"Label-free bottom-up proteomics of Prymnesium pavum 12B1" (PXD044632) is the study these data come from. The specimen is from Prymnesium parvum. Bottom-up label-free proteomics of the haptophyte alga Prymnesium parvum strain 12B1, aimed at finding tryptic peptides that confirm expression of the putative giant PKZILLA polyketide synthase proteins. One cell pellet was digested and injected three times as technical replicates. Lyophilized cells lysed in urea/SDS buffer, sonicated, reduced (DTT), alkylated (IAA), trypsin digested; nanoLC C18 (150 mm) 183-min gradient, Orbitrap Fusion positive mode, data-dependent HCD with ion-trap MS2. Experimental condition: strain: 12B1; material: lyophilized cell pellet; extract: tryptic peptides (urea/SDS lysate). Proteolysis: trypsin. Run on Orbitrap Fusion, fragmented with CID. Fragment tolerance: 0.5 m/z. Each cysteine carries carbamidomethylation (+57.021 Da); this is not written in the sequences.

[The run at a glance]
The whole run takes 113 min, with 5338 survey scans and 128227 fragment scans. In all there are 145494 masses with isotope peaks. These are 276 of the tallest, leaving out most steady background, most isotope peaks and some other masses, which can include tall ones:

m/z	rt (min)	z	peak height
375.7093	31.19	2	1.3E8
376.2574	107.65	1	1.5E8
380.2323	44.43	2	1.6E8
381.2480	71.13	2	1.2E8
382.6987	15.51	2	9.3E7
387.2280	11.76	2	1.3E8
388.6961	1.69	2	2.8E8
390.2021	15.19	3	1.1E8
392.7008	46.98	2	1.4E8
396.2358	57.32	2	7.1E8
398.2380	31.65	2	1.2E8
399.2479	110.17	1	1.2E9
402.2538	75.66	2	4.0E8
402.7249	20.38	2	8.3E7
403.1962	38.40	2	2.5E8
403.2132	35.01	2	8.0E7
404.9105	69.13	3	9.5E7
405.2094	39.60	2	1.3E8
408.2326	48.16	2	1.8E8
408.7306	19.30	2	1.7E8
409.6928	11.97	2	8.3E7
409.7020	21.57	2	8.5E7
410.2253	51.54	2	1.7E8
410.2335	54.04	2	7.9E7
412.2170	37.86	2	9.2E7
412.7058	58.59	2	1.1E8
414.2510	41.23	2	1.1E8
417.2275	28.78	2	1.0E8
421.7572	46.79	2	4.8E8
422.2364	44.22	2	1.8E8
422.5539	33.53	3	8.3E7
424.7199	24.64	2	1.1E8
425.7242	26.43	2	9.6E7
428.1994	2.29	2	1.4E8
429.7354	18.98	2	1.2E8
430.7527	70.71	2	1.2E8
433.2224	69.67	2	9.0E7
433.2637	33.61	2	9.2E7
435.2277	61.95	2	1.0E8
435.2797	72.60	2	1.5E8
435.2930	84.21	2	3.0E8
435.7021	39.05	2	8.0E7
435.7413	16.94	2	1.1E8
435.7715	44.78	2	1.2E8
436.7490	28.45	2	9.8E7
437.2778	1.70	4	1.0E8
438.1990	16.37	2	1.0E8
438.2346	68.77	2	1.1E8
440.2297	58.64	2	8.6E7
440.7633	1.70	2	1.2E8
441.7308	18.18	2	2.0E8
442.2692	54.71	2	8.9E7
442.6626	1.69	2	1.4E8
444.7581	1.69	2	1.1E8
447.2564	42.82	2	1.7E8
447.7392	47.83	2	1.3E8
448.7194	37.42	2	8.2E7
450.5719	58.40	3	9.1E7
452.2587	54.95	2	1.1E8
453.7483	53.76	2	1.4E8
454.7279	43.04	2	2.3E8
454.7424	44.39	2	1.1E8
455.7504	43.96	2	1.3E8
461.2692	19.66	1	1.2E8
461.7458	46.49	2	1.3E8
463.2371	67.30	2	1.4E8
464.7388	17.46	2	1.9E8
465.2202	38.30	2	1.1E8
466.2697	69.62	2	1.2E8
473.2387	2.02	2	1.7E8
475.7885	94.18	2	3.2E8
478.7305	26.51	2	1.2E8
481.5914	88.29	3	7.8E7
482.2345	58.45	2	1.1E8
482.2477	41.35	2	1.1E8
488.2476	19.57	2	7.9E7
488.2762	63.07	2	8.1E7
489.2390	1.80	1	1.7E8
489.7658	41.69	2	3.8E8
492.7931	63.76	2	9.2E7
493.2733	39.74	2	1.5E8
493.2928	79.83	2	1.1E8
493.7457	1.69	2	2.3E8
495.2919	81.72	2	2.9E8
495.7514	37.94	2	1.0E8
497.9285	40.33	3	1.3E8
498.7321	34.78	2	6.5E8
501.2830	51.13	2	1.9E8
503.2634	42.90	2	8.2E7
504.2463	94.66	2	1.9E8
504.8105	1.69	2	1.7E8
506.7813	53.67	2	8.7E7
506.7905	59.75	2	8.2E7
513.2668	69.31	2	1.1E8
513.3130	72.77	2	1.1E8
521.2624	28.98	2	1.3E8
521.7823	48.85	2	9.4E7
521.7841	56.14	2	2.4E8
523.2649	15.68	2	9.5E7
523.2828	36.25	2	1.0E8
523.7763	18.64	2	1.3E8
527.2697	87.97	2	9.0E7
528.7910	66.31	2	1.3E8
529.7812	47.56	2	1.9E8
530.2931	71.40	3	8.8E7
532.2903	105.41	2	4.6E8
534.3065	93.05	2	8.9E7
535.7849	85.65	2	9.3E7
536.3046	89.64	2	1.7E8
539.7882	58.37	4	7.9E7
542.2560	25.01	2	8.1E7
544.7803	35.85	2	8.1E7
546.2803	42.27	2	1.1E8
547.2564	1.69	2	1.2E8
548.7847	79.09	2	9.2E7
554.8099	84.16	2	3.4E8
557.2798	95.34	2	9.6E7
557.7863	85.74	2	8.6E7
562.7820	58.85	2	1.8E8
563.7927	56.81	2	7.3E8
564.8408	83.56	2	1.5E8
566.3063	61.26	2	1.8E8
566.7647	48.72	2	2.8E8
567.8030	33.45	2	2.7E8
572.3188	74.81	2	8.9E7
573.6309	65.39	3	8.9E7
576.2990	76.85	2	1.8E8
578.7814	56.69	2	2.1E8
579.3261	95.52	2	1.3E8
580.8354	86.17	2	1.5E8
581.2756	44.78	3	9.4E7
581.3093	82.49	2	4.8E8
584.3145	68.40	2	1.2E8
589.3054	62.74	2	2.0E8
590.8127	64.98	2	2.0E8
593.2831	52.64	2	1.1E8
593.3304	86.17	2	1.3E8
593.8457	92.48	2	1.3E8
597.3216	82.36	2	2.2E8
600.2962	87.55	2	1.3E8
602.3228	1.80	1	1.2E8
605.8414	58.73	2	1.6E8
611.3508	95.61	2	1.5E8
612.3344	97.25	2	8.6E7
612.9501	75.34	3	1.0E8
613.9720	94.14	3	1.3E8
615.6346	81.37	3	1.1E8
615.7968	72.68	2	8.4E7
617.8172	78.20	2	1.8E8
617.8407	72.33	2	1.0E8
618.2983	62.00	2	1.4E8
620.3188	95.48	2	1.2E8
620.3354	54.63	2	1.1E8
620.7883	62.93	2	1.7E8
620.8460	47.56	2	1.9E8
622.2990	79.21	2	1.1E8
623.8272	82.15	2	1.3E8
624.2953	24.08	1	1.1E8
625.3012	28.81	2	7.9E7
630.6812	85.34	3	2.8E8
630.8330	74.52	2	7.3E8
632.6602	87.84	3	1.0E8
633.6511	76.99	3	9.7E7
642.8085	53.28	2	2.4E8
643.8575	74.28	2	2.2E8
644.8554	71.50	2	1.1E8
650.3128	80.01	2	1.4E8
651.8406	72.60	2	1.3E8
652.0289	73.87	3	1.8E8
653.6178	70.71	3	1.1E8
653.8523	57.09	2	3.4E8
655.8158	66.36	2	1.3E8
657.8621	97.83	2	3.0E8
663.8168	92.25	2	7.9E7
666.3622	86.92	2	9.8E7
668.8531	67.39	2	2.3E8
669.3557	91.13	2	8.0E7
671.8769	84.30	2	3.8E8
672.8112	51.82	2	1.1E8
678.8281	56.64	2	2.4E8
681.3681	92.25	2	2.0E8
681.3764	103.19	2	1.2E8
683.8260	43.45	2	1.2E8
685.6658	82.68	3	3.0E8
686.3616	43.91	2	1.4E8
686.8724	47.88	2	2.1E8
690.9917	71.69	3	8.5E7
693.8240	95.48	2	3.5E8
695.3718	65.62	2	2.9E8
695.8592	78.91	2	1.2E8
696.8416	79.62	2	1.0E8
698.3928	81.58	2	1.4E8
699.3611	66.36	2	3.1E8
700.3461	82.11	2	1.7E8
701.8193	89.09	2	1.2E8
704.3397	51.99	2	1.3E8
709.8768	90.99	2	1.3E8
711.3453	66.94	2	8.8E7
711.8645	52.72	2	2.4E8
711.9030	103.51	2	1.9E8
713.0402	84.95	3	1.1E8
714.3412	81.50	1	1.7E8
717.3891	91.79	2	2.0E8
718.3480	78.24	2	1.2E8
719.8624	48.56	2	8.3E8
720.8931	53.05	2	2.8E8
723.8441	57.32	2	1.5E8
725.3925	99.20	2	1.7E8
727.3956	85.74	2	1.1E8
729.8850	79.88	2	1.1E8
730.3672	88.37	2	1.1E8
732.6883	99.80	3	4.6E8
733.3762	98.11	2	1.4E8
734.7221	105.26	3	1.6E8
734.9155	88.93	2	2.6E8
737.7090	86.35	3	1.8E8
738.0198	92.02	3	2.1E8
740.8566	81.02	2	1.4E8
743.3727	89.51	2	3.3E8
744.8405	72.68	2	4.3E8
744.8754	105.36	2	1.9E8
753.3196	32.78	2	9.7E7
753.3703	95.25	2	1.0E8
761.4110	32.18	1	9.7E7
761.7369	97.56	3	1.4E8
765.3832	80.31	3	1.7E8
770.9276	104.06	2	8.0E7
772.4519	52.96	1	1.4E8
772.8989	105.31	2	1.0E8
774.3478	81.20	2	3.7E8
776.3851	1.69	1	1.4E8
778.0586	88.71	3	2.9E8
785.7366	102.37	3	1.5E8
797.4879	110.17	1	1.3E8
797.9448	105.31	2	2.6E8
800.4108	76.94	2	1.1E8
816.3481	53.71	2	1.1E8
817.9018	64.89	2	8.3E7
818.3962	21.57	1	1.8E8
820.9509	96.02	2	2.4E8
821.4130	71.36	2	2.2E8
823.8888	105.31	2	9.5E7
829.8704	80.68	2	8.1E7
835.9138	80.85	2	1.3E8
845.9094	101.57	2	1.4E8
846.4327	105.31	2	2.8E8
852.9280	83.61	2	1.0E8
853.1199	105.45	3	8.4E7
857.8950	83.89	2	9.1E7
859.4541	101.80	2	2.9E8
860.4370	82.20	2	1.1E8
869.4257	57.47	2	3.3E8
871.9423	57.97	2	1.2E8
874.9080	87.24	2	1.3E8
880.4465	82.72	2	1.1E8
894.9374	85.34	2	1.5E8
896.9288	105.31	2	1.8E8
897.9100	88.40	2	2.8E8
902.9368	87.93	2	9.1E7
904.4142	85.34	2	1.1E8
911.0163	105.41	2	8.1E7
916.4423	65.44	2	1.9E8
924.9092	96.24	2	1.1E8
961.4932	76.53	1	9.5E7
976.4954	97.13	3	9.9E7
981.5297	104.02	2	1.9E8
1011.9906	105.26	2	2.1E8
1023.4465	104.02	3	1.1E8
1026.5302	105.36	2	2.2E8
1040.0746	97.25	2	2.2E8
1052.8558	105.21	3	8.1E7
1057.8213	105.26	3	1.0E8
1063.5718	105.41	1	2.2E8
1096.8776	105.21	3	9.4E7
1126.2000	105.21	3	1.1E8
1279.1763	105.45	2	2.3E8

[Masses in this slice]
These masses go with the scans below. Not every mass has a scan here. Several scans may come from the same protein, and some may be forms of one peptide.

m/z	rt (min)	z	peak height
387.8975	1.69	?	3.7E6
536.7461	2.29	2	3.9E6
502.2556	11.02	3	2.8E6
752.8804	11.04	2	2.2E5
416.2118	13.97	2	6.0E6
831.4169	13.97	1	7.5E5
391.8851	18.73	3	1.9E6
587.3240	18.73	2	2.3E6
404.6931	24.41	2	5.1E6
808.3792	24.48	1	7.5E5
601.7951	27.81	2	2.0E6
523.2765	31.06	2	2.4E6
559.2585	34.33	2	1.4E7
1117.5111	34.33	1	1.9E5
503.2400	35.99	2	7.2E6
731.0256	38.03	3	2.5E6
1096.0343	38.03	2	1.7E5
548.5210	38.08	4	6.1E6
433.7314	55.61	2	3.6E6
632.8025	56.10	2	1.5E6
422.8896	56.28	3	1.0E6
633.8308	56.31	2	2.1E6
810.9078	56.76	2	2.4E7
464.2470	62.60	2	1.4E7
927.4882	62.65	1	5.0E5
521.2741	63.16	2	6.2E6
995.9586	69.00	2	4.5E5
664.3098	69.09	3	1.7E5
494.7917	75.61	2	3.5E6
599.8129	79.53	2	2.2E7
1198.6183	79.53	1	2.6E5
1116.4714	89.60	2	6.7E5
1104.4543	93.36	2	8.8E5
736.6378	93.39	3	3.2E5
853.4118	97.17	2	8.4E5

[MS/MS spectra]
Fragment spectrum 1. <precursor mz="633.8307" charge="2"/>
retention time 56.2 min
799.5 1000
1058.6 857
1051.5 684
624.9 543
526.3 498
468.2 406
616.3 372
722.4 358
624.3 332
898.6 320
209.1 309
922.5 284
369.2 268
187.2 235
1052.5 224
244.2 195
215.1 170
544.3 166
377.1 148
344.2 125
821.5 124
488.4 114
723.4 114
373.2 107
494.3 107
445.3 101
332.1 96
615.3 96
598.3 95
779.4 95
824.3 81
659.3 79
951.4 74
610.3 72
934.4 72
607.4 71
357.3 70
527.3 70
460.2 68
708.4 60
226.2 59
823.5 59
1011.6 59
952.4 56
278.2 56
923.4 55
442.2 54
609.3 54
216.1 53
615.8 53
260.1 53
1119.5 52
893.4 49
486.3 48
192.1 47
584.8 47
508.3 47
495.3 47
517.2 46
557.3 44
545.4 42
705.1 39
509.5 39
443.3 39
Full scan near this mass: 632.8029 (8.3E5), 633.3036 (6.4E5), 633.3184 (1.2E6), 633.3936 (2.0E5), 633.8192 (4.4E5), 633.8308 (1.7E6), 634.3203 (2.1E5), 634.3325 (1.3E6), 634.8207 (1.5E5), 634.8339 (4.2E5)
Best candidate: AHCVPVDLISR, probability 99%
Explained peaks: 192.1 -> b2-NH3, 209.1 -> b2, 244.2 -> y2-H2O, 357.3 -> y3-H2O, 369.2 -> b3, 468.2 -> b4, 488.4 -> y4, 598.3 -> y10++, 624.9 -> parent-H2O++, 779.4 -> b7, 799.5 -> y7, 898.6 -> y8, 1058.6 -> y9

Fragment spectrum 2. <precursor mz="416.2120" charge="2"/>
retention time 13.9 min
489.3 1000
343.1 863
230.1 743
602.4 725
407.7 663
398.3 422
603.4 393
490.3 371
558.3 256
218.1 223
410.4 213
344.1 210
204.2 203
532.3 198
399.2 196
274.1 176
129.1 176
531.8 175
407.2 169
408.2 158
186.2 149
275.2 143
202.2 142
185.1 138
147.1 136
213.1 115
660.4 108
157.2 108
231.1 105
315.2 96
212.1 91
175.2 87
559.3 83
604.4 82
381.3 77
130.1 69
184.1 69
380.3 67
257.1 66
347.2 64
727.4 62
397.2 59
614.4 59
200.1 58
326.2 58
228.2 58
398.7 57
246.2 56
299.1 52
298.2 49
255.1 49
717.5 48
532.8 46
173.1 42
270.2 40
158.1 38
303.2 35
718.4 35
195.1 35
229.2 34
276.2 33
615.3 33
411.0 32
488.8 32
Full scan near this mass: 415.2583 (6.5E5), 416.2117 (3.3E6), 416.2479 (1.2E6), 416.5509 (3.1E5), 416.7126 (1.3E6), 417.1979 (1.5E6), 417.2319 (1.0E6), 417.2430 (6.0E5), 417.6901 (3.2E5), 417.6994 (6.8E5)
Best candidate: NDIAAEAK, probability 90%
Explained peaks: 129.1 -> y1-H2O, 147.1 -> y1, 200.1 -> y2-H2O, 202.2 -> a2, 212.1 -> b2-H2O, 213.1 -> b2-NH3, 218.1 -> y2, 230.1 -> b2, 315.2 -> a3, 326.2 -> b3-NH3, 343.1 -> b3, 347.2 -> y3, 397.2 -> b4-NH3, 407.7 -> parent-H2O++, 489.3 -> y5, 490.3 -> y5 isotope, 602.4 -> y6, 614.4 -> b6, 717.5 -> y7

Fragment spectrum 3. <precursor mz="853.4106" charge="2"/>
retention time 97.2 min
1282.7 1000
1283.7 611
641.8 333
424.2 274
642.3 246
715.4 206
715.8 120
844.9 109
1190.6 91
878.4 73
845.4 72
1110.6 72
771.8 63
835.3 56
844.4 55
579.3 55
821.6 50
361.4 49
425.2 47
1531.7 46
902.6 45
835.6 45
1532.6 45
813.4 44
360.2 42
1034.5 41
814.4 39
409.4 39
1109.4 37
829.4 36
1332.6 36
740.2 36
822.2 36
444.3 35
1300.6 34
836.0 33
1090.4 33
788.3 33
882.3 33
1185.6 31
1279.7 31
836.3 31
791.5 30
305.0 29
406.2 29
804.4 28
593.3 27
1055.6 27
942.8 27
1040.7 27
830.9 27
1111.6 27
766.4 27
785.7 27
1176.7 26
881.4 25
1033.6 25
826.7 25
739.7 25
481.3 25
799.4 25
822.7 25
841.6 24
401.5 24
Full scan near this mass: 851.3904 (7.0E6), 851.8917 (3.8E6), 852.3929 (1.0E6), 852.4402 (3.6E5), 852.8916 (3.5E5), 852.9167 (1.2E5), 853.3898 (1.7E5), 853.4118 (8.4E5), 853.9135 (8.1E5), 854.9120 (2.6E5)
Best candidate: LYM[Oxidation]PPWNEEELIR, probability 99%
Explained peaks: 401.5 -> y3, 406.2 -> b3-H2O, 424.2 -> b3, 425.2 -> b3 isotope, 593.3 -> y9++, 641.8 -> y10++, 715.4 -> y11++, 804.4 -> b6, 902.6 -> y7, 1176.7 -> b9, 1185.6 -> y9, 1282.7 -> y10, 1283.7 -> y10 isotope, 1531.7 -> b12, 1532.6 -> b12 isotope

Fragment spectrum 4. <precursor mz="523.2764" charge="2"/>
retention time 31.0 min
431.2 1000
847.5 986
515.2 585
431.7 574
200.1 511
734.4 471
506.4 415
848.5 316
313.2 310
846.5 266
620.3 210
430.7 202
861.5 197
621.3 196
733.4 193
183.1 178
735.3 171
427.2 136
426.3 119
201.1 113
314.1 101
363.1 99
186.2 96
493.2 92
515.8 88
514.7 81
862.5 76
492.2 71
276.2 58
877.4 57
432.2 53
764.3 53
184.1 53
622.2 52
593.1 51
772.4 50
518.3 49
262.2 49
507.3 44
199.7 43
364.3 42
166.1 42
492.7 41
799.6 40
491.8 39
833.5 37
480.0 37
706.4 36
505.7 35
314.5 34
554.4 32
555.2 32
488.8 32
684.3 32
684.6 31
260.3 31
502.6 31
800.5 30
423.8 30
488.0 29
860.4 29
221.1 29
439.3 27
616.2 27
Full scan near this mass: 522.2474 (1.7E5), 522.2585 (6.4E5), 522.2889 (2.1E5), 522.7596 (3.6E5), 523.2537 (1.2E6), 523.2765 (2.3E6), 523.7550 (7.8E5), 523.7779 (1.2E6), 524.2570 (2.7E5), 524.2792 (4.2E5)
Best candidate: AQLLQESEK, probability 99%
Explained peaks: 183.1 -> b2-NH3, 200.1 -> b2, 276.2 -> y2, 313.2 -> b3, 363.1 -> y3, 423.8 -> y7++, 426.3 -> b4, 492.2 -> y4, 515.2 -> parent-NH3++, 554.4 -> b5, 620.3 -> y5, 733.4 -> y6, 846.5 -> y7

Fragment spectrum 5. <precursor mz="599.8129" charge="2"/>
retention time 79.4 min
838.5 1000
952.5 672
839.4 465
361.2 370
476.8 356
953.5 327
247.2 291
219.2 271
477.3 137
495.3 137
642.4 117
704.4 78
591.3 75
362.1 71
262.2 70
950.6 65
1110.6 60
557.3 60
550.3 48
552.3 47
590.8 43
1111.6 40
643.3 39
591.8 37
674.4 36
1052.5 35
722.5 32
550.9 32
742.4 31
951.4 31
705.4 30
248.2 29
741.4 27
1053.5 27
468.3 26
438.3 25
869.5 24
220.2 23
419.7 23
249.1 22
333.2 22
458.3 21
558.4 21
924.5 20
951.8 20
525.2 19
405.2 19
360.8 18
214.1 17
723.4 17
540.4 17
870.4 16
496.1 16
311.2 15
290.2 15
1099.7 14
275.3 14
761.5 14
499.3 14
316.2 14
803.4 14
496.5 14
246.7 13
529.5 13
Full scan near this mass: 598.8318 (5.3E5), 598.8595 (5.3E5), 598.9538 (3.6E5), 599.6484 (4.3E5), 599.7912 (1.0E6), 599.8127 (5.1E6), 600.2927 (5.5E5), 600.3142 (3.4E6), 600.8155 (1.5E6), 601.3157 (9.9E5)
Best candidate: VFNPVFGYQK, probability 99%
Explained peaks: 219.2 -> a2, 247.2 -> b2, 333.2 -> a3, 361.2 -> b3, 362.1 -> b3 isotope, 438.3 -> y3, 458.3 -> b4, 476.8 -> y8++, 477.3 -> y4-H2O, 495.3 -> y4, 496.1 -> y4 isotope, 550.3 -> y9++, 557.3 -> b5, 558.4 -> b5 isotope, 590.8 -> parent-H2O++, 642.4 -> y5, 643.3 -> y5 isotope, 704.4 -> b6, 705.4 -> b6 isotope, 741.4 -> y6, 838.5 -> y7, 839.4 -> y7 isotope, 924.5 -> b8, 952.5 -> y8, 953.5 -> y8 isotope, 1052.5 -> b9, 1053.5 -> b9 isotope

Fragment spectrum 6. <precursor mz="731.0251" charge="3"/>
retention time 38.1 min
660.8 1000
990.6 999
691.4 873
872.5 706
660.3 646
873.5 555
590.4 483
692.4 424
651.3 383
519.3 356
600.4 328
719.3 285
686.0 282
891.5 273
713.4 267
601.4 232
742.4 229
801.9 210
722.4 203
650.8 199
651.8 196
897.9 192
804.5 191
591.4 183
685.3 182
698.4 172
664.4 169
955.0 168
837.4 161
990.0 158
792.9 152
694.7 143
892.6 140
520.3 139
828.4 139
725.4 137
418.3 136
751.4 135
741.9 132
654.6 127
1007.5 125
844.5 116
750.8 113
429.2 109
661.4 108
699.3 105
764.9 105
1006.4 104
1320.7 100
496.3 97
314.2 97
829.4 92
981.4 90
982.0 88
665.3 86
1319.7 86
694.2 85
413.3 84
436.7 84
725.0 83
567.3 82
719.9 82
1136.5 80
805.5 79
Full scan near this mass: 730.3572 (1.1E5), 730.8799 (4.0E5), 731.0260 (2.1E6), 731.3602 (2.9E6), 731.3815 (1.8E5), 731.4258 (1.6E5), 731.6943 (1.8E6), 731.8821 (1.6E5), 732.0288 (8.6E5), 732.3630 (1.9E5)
Best candidate: VIANHEAHPSEDSLTATTAAR, probability 99%
Explained peaks: 418.3 -> y4, 436.7 -> b8++, 519.3 -> y5, 520.3 -> y5 isotope, 590.4 -> y6, 591.4 -> y6 isotope, 651.3 -> b12++, 660.3 -> y13++ or y19+++, 664.4 -> b6, 665.3 -> b6 isotope, 685.3 -> b13-H2O++, 691.4 -> y7, 692.4 -> y7 isotope, 694.2 -> b13++, 741.9 -> b14-H2O++, 750.8 -> b14++, 804.5 -> y8, 805.5 -> y8 isotope, 872.5 -> b8, 891.5 -> y9, 892.6 -> y9 isotope, 990.0 -> y19++, 1006.4 -> y10, 1319.7 -> y13

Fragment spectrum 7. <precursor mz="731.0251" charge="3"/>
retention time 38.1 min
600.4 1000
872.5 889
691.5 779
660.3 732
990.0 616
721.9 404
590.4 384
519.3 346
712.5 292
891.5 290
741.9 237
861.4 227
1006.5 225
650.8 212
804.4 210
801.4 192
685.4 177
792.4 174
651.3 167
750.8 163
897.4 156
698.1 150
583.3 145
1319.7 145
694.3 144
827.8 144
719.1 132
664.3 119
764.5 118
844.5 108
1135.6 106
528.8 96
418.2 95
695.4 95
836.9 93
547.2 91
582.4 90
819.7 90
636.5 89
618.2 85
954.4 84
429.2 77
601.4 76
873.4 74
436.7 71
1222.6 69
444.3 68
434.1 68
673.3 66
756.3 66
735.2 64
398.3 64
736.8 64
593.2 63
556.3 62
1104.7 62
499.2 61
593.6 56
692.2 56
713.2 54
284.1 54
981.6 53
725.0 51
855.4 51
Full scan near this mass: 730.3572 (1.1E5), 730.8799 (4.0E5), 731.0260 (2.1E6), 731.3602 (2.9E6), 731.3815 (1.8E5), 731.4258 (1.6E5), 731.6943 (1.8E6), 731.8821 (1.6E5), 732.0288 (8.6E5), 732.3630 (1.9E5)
Same precursor as scan 6 and at about the same time. Shared peaks include scan 6's y5, y6, y7, y8, y9, y10, y13 and y19++.
Best candidate: VIANHEAHPSEDSLTATTAAR, probability 99%
Explained peaks: 284.1 -> b3, 398.3 -> b4, 418.2 -> y4, 436.7 -> b8++, 519.3 -> y5, 528.8 -> b10++, 590.4 -> y6, 650.8 -> b12++, 660.3 -> y13++, 664.3 -> b6, 685.4 -> b13-H2O++, 691.5 -> y7, 694.3 -> b13++, 698.1 -> y20+++, 735.2 -> b7, 741.9 -> b14-H2O++, 750.8 -> b14++, 764.5 -> y15++, 792.4 -> b15-H2O++, 801.4 -> b15++, 804.4 -> y8, 836.9 -> b16++, 844.5 -> a8, 855.4 -> b8-NH3, 872.5 -> b8, 891.5 -> y9, 897.4 -> y17++, 954.4 -> y18++, 990.0 -> y19++, 1006.5 -> y10, 1135.6 -> y11, 1222.6 -> y12, 1319.7 -> y13

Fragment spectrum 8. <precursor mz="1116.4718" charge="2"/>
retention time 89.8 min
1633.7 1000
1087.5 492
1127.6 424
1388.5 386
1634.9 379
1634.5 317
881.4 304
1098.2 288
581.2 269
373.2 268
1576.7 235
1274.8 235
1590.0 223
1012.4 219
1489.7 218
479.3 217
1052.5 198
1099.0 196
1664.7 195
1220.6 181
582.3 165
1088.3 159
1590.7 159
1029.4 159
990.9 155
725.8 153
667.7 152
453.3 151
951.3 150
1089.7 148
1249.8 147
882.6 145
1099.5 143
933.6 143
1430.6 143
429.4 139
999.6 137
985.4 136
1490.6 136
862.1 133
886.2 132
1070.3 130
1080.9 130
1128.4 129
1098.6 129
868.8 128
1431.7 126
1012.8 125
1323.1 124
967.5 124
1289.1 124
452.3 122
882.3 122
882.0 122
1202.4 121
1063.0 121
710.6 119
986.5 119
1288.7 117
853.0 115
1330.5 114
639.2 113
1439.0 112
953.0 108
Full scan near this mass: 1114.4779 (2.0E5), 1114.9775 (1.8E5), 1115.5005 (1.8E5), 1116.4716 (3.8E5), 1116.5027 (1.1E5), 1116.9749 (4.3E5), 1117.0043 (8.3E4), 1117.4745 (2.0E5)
Best candidate: EPPFQGSTNFDMCNGAFGQK, probability 90%
Explained peaks: 453.3 -> b4-H2O, 479.3 -> y4, 639.2 -> b6-NH3, 881.4 -> y8, 1012.4 -> y9, 1087.5 -> b10-H2O, 1127.6 -> y10, 1128.4 -> y10 isotope, 1220.6 -> b11, 1388.5 -> y12, 1489.7 -> y13, 1490.6 -> y13 isotope, 1576.7 -> y14, 1633.7 -> y15, 1634.5 -> y15 isotope, 1664.7 -> b15-H2O

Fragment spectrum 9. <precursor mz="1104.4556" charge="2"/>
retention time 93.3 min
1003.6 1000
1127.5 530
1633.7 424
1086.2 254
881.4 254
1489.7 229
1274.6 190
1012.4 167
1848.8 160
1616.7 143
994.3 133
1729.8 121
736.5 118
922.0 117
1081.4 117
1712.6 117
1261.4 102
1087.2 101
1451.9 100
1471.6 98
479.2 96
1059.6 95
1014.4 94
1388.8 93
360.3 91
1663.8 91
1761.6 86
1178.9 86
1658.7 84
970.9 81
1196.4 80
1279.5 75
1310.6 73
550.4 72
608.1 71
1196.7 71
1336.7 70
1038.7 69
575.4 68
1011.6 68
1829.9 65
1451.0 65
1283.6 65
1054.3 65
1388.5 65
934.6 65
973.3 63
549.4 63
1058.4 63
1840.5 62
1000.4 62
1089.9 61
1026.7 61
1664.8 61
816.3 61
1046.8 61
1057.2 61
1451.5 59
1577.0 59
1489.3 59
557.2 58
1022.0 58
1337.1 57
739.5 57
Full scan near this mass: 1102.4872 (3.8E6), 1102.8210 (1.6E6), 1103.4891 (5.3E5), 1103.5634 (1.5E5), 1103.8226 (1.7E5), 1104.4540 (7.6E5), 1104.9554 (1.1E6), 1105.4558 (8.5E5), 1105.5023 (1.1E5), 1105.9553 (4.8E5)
Best candidate: DSPFQGSTNFDMCNGAFGQK, probability 99%
Explained peaks: 479.2 -> y4, 550.4 -> y5, 557.2 -> b5-H2O, 575.4 -> b5, 736.5 -> y13-H2O++, 881.4 -> y8, 1003.6 -> y18++, 1012.4 -> y9, 1081.4 -> b10, 1127.5 -> y10, 1196.4 -> b11, 1274.6 -> y11, 1310.6 -> b12-NH3, 1388.5 -> y12, 1471.6 -> y13-H2O, 1489.7 -> y13, 1616.7 -> y15-NH3, 1633.7 -> y15, 1658.7 -> b15, 1712.6 -> b16-NH3, 1729.8 -> b16, 1761.6 -> y16, 1848.8 -> a17

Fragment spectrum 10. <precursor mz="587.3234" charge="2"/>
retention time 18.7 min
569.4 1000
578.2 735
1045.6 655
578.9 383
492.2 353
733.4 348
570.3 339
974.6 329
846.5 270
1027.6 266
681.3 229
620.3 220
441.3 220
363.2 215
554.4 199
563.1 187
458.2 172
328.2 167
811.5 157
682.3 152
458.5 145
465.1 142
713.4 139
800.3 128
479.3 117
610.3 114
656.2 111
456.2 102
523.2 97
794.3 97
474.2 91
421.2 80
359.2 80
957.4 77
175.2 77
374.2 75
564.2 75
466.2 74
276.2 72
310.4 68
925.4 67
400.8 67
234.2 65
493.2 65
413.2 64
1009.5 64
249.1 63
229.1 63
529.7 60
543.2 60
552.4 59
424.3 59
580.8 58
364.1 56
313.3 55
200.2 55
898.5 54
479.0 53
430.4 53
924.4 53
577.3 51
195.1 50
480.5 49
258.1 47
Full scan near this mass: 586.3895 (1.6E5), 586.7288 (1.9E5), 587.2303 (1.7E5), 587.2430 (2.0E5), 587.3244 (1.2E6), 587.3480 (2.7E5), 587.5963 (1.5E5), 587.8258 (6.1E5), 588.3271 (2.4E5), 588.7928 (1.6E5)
Compared with scan 4, this peptide measures about 128.09 Da heavier. The peaks in common include scan 4's y2, y3, y4, y5, y6 and y7. Shifted by that mass: scan 4's b2 to 328.2 (b3 here), b3 to 441.3 (b4 here), b4 to 554.4 (b5 here).
Best candidate: KAQLLQESEK, probability 99%
Explained peaks: 200.2 -> b2, 258.1 -> y2-H2O, 276.2 -> y2, 328.2 -> b3, 363.2 -> y3, 364.1 -> y3 isotope, 413.2 -> a4, 424.3 -> b4-NH3, 441.3 -> b4, 474.2 -> y4-H2O, 492.2 -> y4, 493.2 -> y4 isotope, 523.2 -> y9++, 554.4 -> b5, 578.2 -> parent-H2O++, 620.3 -> y5, 733.4 -> y6, 811.5 -> b7, 846.5 -> y7, 898.5 -> b8, 974.6 -> y8, 1009.5 -> b9-H2O, 1027.6 -> b9, 1045.6 -> y9

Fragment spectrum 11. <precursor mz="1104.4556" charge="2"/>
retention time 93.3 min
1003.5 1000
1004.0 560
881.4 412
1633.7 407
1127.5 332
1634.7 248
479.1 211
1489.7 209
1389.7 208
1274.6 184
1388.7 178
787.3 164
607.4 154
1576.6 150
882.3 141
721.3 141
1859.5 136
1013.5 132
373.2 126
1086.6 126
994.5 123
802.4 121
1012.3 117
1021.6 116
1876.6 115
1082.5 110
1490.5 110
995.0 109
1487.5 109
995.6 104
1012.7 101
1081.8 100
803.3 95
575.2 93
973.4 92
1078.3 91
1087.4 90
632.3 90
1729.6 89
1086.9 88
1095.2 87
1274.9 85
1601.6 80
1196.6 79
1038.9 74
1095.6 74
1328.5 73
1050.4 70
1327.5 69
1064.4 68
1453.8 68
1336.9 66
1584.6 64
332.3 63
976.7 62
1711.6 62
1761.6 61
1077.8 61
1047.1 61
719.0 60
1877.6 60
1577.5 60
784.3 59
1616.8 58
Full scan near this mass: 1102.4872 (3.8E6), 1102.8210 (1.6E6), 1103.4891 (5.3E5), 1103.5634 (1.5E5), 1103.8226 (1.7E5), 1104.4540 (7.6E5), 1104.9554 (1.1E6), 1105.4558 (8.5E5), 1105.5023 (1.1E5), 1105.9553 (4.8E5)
Same precursor as scan 9 and at about the same time. The peaks in common include that scan's y9, y10, y11, y12, y13, y15, y16 and y18++.
Best candidate: DSPFQGSTNFDMCNGAFGQK, probability 99%
Explained peaks: 332.3 -> y3, 479.1 -> y4, 575.2 -> b5, 607.4 -> y6, 632.3 -> b6, 721.3 -> y7, 802.4 -> b8-H2O, 881.4 -> y8, 882.3 -> y8 isotope, 994.5 -> y9-H2O or y18-H2O++, 1003.5 -> y18++, 1012.3 -> y9, 1047.1 -> y19++, 1064.4 -> b10-NH3, 1095.2 -> parent-H2O++, 1127.5 -> y10, 1196.6 -> b11, 1274.6 -> y11, 1327.5 -> b12, 1388.7 -> y12, 1487.5 -> b13, 1489.7 -> y13, 1490.5 -> y13 isotope, 1576.6 -> y14, 1577.5 -> y14 isotope, 1584.6 -> b14-NH3, 1601.6 -> b14, 1616.8 -> y15-NH3, 1633.7 -> y15, 1634.7 -> y15 isotope, 1711.6 -> b16-H2O, 1729.6 -> b16, 1761.6 -> y16, 1876.6 -> b17, 1877.6 -> b17 isotope

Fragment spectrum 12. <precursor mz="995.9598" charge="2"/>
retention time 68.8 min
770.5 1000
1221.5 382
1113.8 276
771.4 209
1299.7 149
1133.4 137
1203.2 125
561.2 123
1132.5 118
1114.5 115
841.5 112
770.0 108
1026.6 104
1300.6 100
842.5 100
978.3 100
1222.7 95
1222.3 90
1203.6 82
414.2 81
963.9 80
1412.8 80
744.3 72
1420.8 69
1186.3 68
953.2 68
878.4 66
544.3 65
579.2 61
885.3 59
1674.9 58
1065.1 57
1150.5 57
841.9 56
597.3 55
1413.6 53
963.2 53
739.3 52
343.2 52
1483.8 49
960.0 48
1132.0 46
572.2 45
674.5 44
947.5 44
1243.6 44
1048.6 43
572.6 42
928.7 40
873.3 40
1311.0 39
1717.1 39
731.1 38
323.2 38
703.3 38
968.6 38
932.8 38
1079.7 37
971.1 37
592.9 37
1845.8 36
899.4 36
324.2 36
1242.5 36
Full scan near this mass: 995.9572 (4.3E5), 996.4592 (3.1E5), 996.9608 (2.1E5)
Best candidate: EACAM[Oxidation]LGESNAAPELNAVK, probability 99%
Explained peaks: 343.2 -> b3-H2O, 414.2 -> y4-NH3 or b4-H2O, 544.3 -> y5, 561.2 -> b5-H2O, 579.2 -> b5, 770.5 -> y7, 771.4 -> y7 isotope, 841.5 -> y8, 878.4 -> b8, 947.5 -> b9-H2O, 1026.6 -> y10, 1113.8 -> y11, 1132.5 -> b11-H2O, 1133.4 -> b11-NH3, 1150.5 -> b11, 1203.6 -> b12-H2O, 1221.5 -> b12, 1222.3 -> b12 isotope, 1242.5 -> y12, 1299.7 -> y13, 1300.6 -> y13 isotope, 1412.8 -> y14, 1413.6 -> y14 isotope, 1674.9 -> b16

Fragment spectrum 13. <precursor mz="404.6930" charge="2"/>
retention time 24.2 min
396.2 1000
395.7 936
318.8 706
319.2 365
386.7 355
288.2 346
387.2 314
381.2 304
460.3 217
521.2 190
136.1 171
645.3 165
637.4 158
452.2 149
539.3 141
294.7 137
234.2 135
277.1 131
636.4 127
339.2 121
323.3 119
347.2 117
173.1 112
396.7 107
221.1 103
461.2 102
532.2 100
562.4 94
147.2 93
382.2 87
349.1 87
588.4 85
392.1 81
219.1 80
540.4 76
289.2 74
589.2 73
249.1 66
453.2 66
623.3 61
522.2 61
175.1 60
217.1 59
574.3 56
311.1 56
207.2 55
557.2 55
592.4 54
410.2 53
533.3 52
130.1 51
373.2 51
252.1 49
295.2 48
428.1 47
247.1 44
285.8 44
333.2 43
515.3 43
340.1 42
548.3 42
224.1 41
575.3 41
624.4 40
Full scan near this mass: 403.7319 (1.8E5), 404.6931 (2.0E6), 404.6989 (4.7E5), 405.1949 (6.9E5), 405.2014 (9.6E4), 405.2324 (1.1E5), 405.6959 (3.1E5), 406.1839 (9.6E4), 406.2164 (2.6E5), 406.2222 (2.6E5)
Best candidate: DGPSAFSK, probability 99%
Explained peaks: 130.1 -> y1-NH3, 147.2 -> y1, 173.1 -> b2, 217.1 -> y2-NH3, 234.2 -> y2, 252.1 -> b3-H2O, 318.8 -> y6++, 339.2 -> b4-H2O, 347.2 -> y7++, 381.2 -> y3, 382.2 -> y3 isotope, 395.7 -> parent-H2O++, 410.2 -> b5-H2O, 428.1 -> b5, 452.2 -> y4, 539.3 -> y5, 557.2 -> b6-H2O, 575.3 -> b6, 636.4 -> y6

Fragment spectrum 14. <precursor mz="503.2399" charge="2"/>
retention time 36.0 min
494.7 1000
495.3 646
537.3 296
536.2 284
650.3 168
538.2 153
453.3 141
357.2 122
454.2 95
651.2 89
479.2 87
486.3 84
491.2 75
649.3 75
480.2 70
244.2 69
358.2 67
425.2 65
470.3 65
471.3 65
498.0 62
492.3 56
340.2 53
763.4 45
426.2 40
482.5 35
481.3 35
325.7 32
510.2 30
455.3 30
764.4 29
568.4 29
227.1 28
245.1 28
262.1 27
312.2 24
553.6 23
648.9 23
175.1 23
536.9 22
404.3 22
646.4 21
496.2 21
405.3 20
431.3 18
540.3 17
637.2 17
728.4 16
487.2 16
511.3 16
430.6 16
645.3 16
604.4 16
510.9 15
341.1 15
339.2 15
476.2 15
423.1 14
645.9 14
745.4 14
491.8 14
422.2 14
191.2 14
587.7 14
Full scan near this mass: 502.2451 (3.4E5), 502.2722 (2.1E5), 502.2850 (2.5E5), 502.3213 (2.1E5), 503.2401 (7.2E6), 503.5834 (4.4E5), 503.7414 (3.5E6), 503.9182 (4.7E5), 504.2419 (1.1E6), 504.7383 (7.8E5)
Best candidate: QDILGGCSR, probability 99%
Explained peaks: 175.1 -> y1, 227.1 -> b2-NH3, 262.1 -> y2, 340.2 -> b3-NH3, 357.2 -> b3, 404.3 -> y3-H2O, 453.3 -> b4-NH3, 470.3 -> b4, 479.2 -> y4, 494.7 -> parent-H2O++, 510.2 -> b5-NH3, 536.2 -> y5, 649.3 -> y6

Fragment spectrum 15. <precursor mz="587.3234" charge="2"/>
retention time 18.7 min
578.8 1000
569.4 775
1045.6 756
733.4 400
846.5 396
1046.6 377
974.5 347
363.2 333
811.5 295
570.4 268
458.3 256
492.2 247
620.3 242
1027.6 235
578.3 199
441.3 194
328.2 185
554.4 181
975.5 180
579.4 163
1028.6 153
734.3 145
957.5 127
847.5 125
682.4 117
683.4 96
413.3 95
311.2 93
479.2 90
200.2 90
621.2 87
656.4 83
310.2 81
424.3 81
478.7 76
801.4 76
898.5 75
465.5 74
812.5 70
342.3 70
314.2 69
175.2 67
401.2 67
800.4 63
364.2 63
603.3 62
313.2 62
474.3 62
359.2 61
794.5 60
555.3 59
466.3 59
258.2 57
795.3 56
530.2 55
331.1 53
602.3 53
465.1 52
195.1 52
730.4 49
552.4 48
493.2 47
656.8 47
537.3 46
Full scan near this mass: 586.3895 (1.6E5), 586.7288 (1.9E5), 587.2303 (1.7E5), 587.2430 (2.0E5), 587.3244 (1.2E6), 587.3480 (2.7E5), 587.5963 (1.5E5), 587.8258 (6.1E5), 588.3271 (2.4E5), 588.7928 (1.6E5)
The same precursor as scan 10 and at about the same time. The peaks in common include scan 10's b9, y3, y4, y5, y6, y7, y8 and y9.
Best candidate: KAQLLQESEK, probability 99%
Explained peaks: 200.2 -> b2, 258.2 -> y2-H2O, 310.2 -> b3-H2O, 311.2 -> b3-NH3, 328.2 -> b3, 363.2 -> y3, 364.2 -> y3 isotope, 413.3 -> a4, 424.3 -> b4-NH3, 441.3 -> b4, 474.3 -> y4-H2O, 492.2 -> y4, 493.2 -> y4 isotope, 537.3 -> b5-NH3, 554.4 -> b5, 555.3 -> b5 isotope, 578.8 -> parent-H2O++, 602.3 -> y5-H2O, 603.3 -> y5-NH3, 620.3 -> y5, 621.2 -> y5 isotope, 682.4 -> b6, 733.4 -> y6, 734.3 -> y6 isotope, 794.5 -> b7-NH3, 811.5 -> b7, 812.5 -> b7 isotope, 846.5 -> y7, 847.5 -> y7 isotope, 898.5 -> b8, 957.5 -> y8-NH3, 974.5 -> y8, 975.5 -> y8 isotope, 1027.6 -> b9, 1045.6 -> y9, 1046.6 -> y9 isotope

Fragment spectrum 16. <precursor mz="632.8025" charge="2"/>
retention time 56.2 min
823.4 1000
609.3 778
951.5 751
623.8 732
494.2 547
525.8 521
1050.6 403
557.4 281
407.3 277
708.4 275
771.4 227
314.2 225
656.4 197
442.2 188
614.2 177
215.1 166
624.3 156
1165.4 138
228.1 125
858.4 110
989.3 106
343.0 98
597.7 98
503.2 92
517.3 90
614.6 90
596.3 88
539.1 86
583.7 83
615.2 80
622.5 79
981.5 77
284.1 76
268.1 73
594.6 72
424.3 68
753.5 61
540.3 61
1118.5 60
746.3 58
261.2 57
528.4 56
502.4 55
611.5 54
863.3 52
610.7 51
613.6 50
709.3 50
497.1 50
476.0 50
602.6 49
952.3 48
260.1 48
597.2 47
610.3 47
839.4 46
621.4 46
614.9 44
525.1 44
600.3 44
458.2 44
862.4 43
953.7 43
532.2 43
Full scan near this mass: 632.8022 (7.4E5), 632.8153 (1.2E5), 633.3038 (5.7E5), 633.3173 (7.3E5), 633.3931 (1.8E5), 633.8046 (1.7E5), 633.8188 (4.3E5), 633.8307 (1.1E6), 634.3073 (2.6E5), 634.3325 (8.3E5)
Best candidate: VDVQDVDSPYK, probability 99%
Explained peaks: 215.1 -> b2, 314.2 -> b3, 407.3 -> y3, 424.3 -> b4-H2O, 442.2 -> b4, 494.2 -> y4, 525.8 -> y9++, 557.4 -> b5, 609.3 -> y5, 610.3 -> y5 isotope, 623.8 -> parent-H2O++, 656.4 -> b6, 708.4 -> y6, 709.3 -> y6 isotope, 753.5 -> b7-H2O, 771.4 -> b7, 823.4 -> y7, 858.4 -> b8, 951.5 -> y8, 1050.6 -> y9, 1118.5 -> b10, 1165.4 -> y10

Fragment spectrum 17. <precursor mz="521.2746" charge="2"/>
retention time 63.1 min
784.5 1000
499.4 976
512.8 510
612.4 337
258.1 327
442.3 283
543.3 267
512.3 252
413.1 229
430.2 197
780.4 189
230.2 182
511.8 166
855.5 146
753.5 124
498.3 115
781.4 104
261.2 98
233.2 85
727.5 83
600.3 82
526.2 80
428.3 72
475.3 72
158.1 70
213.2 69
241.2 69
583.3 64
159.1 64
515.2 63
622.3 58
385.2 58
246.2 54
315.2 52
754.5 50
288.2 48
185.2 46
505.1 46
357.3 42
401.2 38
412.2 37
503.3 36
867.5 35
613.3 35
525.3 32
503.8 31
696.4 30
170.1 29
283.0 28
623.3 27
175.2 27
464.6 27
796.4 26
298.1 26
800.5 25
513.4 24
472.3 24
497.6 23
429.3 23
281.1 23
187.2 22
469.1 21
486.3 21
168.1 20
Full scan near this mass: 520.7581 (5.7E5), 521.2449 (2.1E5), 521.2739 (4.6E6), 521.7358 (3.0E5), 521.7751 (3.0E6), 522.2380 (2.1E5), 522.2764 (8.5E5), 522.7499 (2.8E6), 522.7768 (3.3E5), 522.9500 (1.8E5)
Best candidate: WAGDLGPVAR, probability 99%
Explained peaks: 158.1 -> y1-NH3, 175.2 -> y1, 230.2 -> a2, 246.2 -> y2, 258.1 -> b2, 315.2 -> b3, 412.2 -> b4-H2O, 413.1 -> b4-NH3, 428.3 -> y9++, 430.2 -> b4, 442.3 -> y4, 499.4 -> y5, 512.3 -> parent-H2O++, 525.3 -> b5-H2O, 543.3 -> b5, 600.3 -> b6, 612.4 -> y6, 613.3 -> y6 isotope, 727.5 -> y7, 784.5 -> y8, 796.4 -> b8, 855.5 -> y9, 867.5 -> b9

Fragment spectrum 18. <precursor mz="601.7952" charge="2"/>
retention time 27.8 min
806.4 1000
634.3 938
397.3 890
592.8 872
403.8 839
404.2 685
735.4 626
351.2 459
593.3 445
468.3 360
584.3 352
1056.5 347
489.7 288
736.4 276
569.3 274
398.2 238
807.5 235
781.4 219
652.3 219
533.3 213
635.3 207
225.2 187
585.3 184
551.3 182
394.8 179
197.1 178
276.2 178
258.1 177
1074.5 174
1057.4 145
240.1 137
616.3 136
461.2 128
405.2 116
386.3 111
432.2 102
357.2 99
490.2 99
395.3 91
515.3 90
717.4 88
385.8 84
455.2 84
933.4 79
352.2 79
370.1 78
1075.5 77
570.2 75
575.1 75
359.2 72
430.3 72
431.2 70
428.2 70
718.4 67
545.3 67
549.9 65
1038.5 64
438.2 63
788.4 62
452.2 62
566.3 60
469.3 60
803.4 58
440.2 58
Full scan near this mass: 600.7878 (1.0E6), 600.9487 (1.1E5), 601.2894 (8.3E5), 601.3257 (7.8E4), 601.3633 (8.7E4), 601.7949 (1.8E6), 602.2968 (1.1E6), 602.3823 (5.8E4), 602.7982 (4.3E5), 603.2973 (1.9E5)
Best candidate: [Gln->pyro-Glu]-QIGDATTEKEK, probability 99%
Explained peaks: 197.1 -> a2, 225.2 -> b2, 258.1 -> y2-H2O, 276.2 -> y2, 359.2 -> y6-H2O++, 386.3 -> y3-H2O, 394.8 -> y7-H2O++, 397.3 -> b4, 398.2 -> b4 isotope, 403.8 -> y7++, 404.2 -> y3, 405.2 -> y3 isotope, 440.2 -> a5, 452.2 -> y8-H2O++, 461.2 -> y8++, 468.3 -> b5, 469.3 -> b5 isotope, 489.7 -> y9++, 515.3 -> y4-H2O, 533.3 -> y4, 551.3 -> b6-H2O, 569.3 -> b6, 570.2 -> b6 isotope, 592.8 -> parent-H2O++, 616.3 -> y5-H2O, 634.3 -> y5, 635.3 -> y5 isotope, 652.3 -> b7-H2O, 717.4 -> y6-H2O, 735.4 -> y6, 736.4 -> y6 isotope, 781.4 -> b8-H2O, 788.4 -> y7-H2O, 806.4 -> y7, 807.5 -> y7 isotope, 1038.5 -> b10-H2O, 1056.5 -> b10, 1057.4 -> b10 isotope, 1074.5 -> y10-NH3, 1075.5 -> y10-NH3 isotope

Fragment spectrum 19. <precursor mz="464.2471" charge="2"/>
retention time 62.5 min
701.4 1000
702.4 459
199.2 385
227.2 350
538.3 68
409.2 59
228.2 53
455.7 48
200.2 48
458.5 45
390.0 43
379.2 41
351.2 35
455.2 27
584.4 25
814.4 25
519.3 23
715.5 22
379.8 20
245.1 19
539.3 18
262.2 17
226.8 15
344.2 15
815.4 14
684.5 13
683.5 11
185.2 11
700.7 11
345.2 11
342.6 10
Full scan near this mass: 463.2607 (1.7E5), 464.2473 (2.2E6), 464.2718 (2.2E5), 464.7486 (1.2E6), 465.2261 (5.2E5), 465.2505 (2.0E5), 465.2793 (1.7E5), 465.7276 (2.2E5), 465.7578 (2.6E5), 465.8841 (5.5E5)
Best candidate: IIYEFSR, probability 99%
Explained peaks: 199.2 -> a2, 227.2 -> b2, 262.2 -> y2, 351.2 -> y5++, 409.2 -> y3, 455.2 -> parent-H2O++, 519.3 -> b4, 538.3 -> y4, 539.3 -> y4 isotope, 701.4 -> y5, 702.4 -> y5 isotope, 814.4 -> y6, 815.4 -> y6 isotope

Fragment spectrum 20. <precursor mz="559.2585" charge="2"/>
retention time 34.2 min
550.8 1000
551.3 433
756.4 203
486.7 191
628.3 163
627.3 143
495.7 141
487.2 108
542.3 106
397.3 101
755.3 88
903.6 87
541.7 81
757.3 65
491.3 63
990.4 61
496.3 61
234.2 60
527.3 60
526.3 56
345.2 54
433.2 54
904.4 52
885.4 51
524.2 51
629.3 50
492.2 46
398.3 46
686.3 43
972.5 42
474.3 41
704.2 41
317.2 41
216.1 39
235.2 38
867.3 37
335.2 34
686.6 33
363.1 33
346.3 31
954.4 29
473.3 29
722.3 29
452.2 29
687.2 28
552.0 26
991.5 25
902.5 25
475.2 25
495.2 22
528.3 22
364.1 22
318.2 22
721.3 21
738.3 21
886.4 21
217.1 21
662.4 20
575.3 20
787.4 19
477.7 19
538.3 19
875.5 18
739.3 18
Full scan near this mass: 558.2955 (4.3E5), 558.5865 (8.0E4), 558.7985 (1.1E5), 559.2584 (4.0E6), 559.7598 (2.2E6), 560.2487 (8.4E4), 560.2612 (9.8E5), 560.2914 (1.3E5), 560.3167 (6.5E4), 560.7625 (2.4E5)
Best candidate: AGSFQTEYSK, probability 99%
Explained peaks: 234.2 -> y2, 335.2 -> a4, 345.2 -> b4-H2O, 363.1 -> b4, 397.3 -> y3, 473.3 -> b5-H2O, 474.3 -> b5-NH3, 491.3 -> b5, 495.7 -> y8++, 526.3 -> y4, 575.3 -> b6-NH3, 627.3 -> y5, 704.2 -> b7-NH3, 721.3 -> b7, 755.3 -> y6, 867.3 -> b8-NH3, 885.4 -> y7-NH3, 886.4 -> y7-NH3 isotope, 902.5 -> y7, 954.4 -> b9-NH3, 972.5 -> y8-NH3

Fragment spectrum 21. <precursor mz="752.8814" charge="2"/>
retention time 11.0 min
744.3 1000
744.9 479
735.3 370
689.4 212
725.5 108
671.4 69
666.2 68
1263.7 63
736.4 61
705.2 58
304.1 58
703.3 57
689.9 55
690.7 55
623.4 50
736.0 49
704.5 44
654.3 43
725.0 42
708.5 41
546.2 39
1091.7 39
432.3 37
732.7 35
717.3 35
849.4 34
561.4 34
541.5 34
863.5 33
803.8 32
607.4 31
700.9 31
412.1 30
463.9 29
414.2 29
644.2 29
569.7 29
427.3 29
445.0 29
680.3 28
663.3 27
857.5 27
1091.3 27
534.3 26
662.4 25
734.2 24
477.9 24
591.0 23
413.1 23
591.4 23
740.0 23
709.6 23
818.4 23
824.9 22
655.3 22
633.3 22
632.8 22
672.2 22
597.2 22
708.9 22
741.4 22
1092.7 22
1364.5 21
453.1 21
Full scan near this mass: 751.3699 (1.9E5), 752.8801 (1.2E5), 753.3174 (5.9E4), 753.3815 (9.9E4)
Best candidate: QIGDATTEKEKER, probability 99%
Explained peaks: 304.1 -> y2, 414.2 -> b4, 432.3 -> y3, 561.4 -> y4, 671.4 -> y5-H2O, 689.4 -> y5, 744.3 -> parent-H2O++, 818.4 -> y6, 1091.7 -> y9, 1092.7 -> y9 isotope, 1263.7 -> y11

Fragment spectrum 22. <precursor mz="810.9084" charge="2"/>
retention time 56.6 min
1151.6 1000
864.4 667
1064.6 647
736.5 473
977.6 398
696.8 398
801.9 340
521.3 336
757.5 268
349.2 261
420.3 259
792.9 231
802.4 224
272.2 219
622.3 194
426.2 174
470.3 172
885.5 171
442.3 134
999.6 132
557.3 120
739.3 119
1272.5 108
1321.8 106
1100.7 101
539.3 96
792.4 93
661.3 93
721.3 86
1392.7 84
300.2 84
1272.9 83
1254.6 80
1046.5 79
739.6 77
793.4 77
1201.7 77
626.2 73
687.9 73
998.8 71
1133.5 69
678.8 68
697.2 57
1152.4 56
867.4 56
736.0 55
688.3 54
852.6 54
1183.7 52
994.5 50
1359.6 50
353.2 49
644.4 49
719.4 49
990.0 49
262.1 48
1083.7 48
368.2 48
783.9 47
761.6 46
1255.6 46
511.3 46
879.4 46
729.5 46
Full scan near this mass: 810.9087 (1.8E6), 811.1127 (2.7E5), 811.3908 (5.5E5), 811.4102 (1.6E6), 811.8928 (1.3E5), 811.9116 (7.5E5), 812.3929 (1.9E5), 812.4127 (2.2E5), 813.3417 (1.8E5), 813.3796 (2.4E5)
Best candidate: VEAGLSSLQNTTASSR, probability 99%
Explained peaks: 262.1 -> y2, 272.2 -> a3, 300.2 -> b3, 349.2 -> y3, 420.3 -> y4, 442.3 -> a5, 470.3 -> b5, 521.3 -> y5, 539.3 -> b6-H2O, 557.3 -> b6, 622.3 -> y6, 626.2 -> b7-H2O, 644.4 -> b7, 661.3 -> y13++, 687.9 -> y14-H2O++, 696.8 -> y14++, 719.4 -> y7-NH3, 729.5 -> a8, 736.5 -> y7, 757.5 -> b8, 761.6 -> y15++, 801.9 -> parent-H2O++, 864.4 -> y8, 867.4 -> b9-H2O, 885.5 -> b9, 977.6 -> y9, 999.6 -> b10, 1046.5 -> y10-H2O, 1064.6 -> y10, 1083.7 -> b11-NH3, 1100.7 -> b11, 1151.6 -> y11, 1183.7 -> b12-H2O, 1201.7 -> b12, 1254.6 -> b13-H2O, 1321.8 -> y13, 1359.6 -> b14, 1392.7 -> y14

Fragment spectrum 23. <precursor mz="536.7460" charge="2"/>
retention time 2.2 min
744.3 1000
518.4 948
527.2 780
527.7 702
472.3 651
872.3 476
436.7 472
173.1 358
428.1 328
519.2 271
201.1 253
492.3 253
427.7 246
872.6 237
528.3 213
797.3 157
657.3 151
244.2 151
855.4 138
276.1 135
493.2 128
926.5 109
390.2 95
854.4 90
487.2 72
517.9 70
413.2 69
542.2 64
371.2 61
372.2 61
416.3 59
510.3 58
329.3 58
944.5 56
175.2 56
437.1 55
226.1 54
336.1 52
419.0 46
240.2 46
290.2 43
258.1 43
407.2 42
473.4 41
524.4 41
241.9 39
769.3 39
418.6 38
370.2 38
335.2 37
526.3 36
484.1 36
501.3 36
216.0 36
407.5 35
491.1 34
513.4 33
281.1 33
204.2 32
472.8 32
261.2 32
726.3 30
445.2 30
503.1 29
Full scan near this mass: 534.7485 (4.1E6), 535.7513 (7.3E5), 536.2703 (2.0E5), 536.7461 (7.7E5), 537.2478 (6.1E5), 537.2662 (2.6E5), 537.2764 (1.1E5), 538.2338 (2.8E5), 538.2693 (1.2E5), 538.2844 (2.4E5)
Best candidate: SLQSDEHEK, probability 99%
Explained peaks: 173.1 -> a2, 201.1 -> b2, 258.1 -> y2-H2O, 276.1 -> y2, 413.2 -> y3, 416.3 -> b4, 427.7 -> y7-H2O++, 436.7 -> y7++, 527.7 -> parent-H2O++, 542.2 -> y4, 657.3 -> y5, 726.3 -> y6-H2O, 744.3 -> y6, 797.3 -> b7, 854.4 -> y7-H2O, 855.4 -> y7-NH3, 872.3 -> y7, 926.5 -> b8

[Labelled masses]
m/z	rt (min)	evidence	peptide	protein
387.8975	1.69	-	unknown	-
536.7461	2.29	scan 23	SLQSDEHEK	Crinkler (CRN) family protein (A0AB34IUX1)
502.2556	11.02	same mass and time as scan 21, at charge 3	QIGDATTEKEKER	Crinkler (CRN) family protein (A0AB34IUX1)
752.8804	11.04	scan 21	QIGDATTEKEKER	Crinkler (CRN) family protein (A0AB34IUX1)
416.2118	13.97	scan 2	NDIAAEAK	Crinkler (CRN) family protein (A0AB34IUX1)
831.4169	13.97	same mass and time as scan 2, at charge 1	NDIAAEAK	Crinkler (CRN) family protein (A0AB34IUX1)
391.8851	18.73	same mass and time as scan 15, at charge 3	KAQLLQESEK	Crinkler (CRN) family protein (A0AB34IUX1)
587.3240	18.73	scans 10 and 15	KAQLLQESEK	Crinkler (CRN) family protein (A0AB34IUX1)
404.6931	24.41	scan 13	DGPSAFSK	Crinkler (CRN) family protein (A0AB34IUX1)
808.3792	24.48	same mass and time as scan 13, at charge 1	DGPSAFSK	Crinkler (CRN) family protein (A0AB34IUX1)
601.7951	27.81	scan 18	[Gln->pyro-Glu]-QIGDATTEKEK	Crinkler (CRN) family protein (A0AB34IUX1)
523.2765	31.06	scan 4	AQLLQESEK	Crinkler (CRN) family protein (A0AB34IUX1)
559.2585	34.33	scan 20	AGSFQTEYSK	Crinkler (CRN) family protein (A0AB34IUX1)
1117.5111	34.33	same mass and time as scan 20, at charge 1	AGSFQTEYSK	Crinkler (CRN) family protein (A0AB34IUX1)
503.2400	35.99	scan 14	QDILGGCSR	Crinkler (CRN) family protein (A0AB34IUX1)
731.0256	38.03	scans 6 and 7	VIANHEAHPSEDSLTATTAAR	Crinkler (CRN) family protein (A0AB34IUX1)
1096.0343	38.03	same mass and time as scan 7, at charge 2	VIANHEAHPSEDSLTATTAAR	Crinkler (CRN) family protein (A0AB34IUX1)
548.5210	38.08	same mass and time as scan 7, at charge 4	VIANHEAHPSEDSLTATTAAR	Crinkler (CRN) family protein (A0AB34IUX1)
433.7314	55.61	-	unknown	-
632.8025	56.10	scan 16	VDVQDVDSPYK	a variant or close relative of Crinkler (CRN) family protein (A0AB34IUX1)
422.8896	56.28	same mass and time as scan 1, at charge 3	AHCVPVDLISR	Crinkler (CRN) family protein (A0AB34IUX1)
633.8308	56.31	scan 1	AHCVPVDLISR	Crinkler (CRN) family protein (A0AB34IUX1)
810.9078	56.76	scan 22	VEAGLSSLQNTTASSR	Crinkler (CRN) family protein (A0AB34IUX1)
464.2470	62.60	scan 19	IIYEFSR	Crinkler (CRN) family protein (A0AB34IUX1)
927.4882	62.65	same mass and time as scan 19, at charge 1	IIYEFSR	Crinkler (CRN) family protein (A0AB34IUX1)
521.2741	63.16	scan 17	WAGDLGPVAR	a variant or close relative of Crinkler (CRN) family protein (A0AB34IUX1)
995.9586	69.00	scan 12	EACAM[Oxidation]LGESNAAPELNAVK	Crinkler (CRN) family protein (A0AB34IUX1)
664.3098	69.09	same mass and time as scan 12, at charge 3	EACAM[Oxidation]LGESNAAPELNAVK	Crinkler (CRN) family protein (A0AB34IUX1)
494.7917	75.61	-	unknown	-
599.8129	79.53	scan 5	VFNPVFGYQK	Crinkler (CRN) family protein (A0AB34IUX1)
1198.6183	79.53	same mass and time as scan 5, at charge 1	VFNPVFGYQK	Crinkler (CRN) family protein (A0AB34IUX1)
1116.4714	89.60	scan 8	EPPFQGSTNFDMCNGAFGQK	a variant or close relative of Crinkler (CRN) family protein (A0AB34IUX1)
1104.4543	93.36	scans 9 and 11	DSPFQGSTNFDMCNGAFGQK	Crinkler (CRN) family protein (A0AB34IUX1)
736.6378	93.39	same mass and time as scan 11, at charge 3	DSPFQGSTNFDMCNGAFGQK	Crinkler (CRN) family protein (A0AB34IUX1)
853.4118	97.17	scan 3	LYM[Oxidation]PPWNEEELIR	Crinkler (CRN) family protein (A0AB34IUX1)

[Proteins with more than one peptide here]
- Scans 1, 2, 3, 4, 5, 6, 7, 8, 9, 10, 11, 12, 13, 14, 15, 16, 17, 18, 19, 20, 21, 22 and 23: 20 peptides of Crinkler (CRN) family protein (AB1Y20_007406, A0AB34IUX1) or of its close relatives.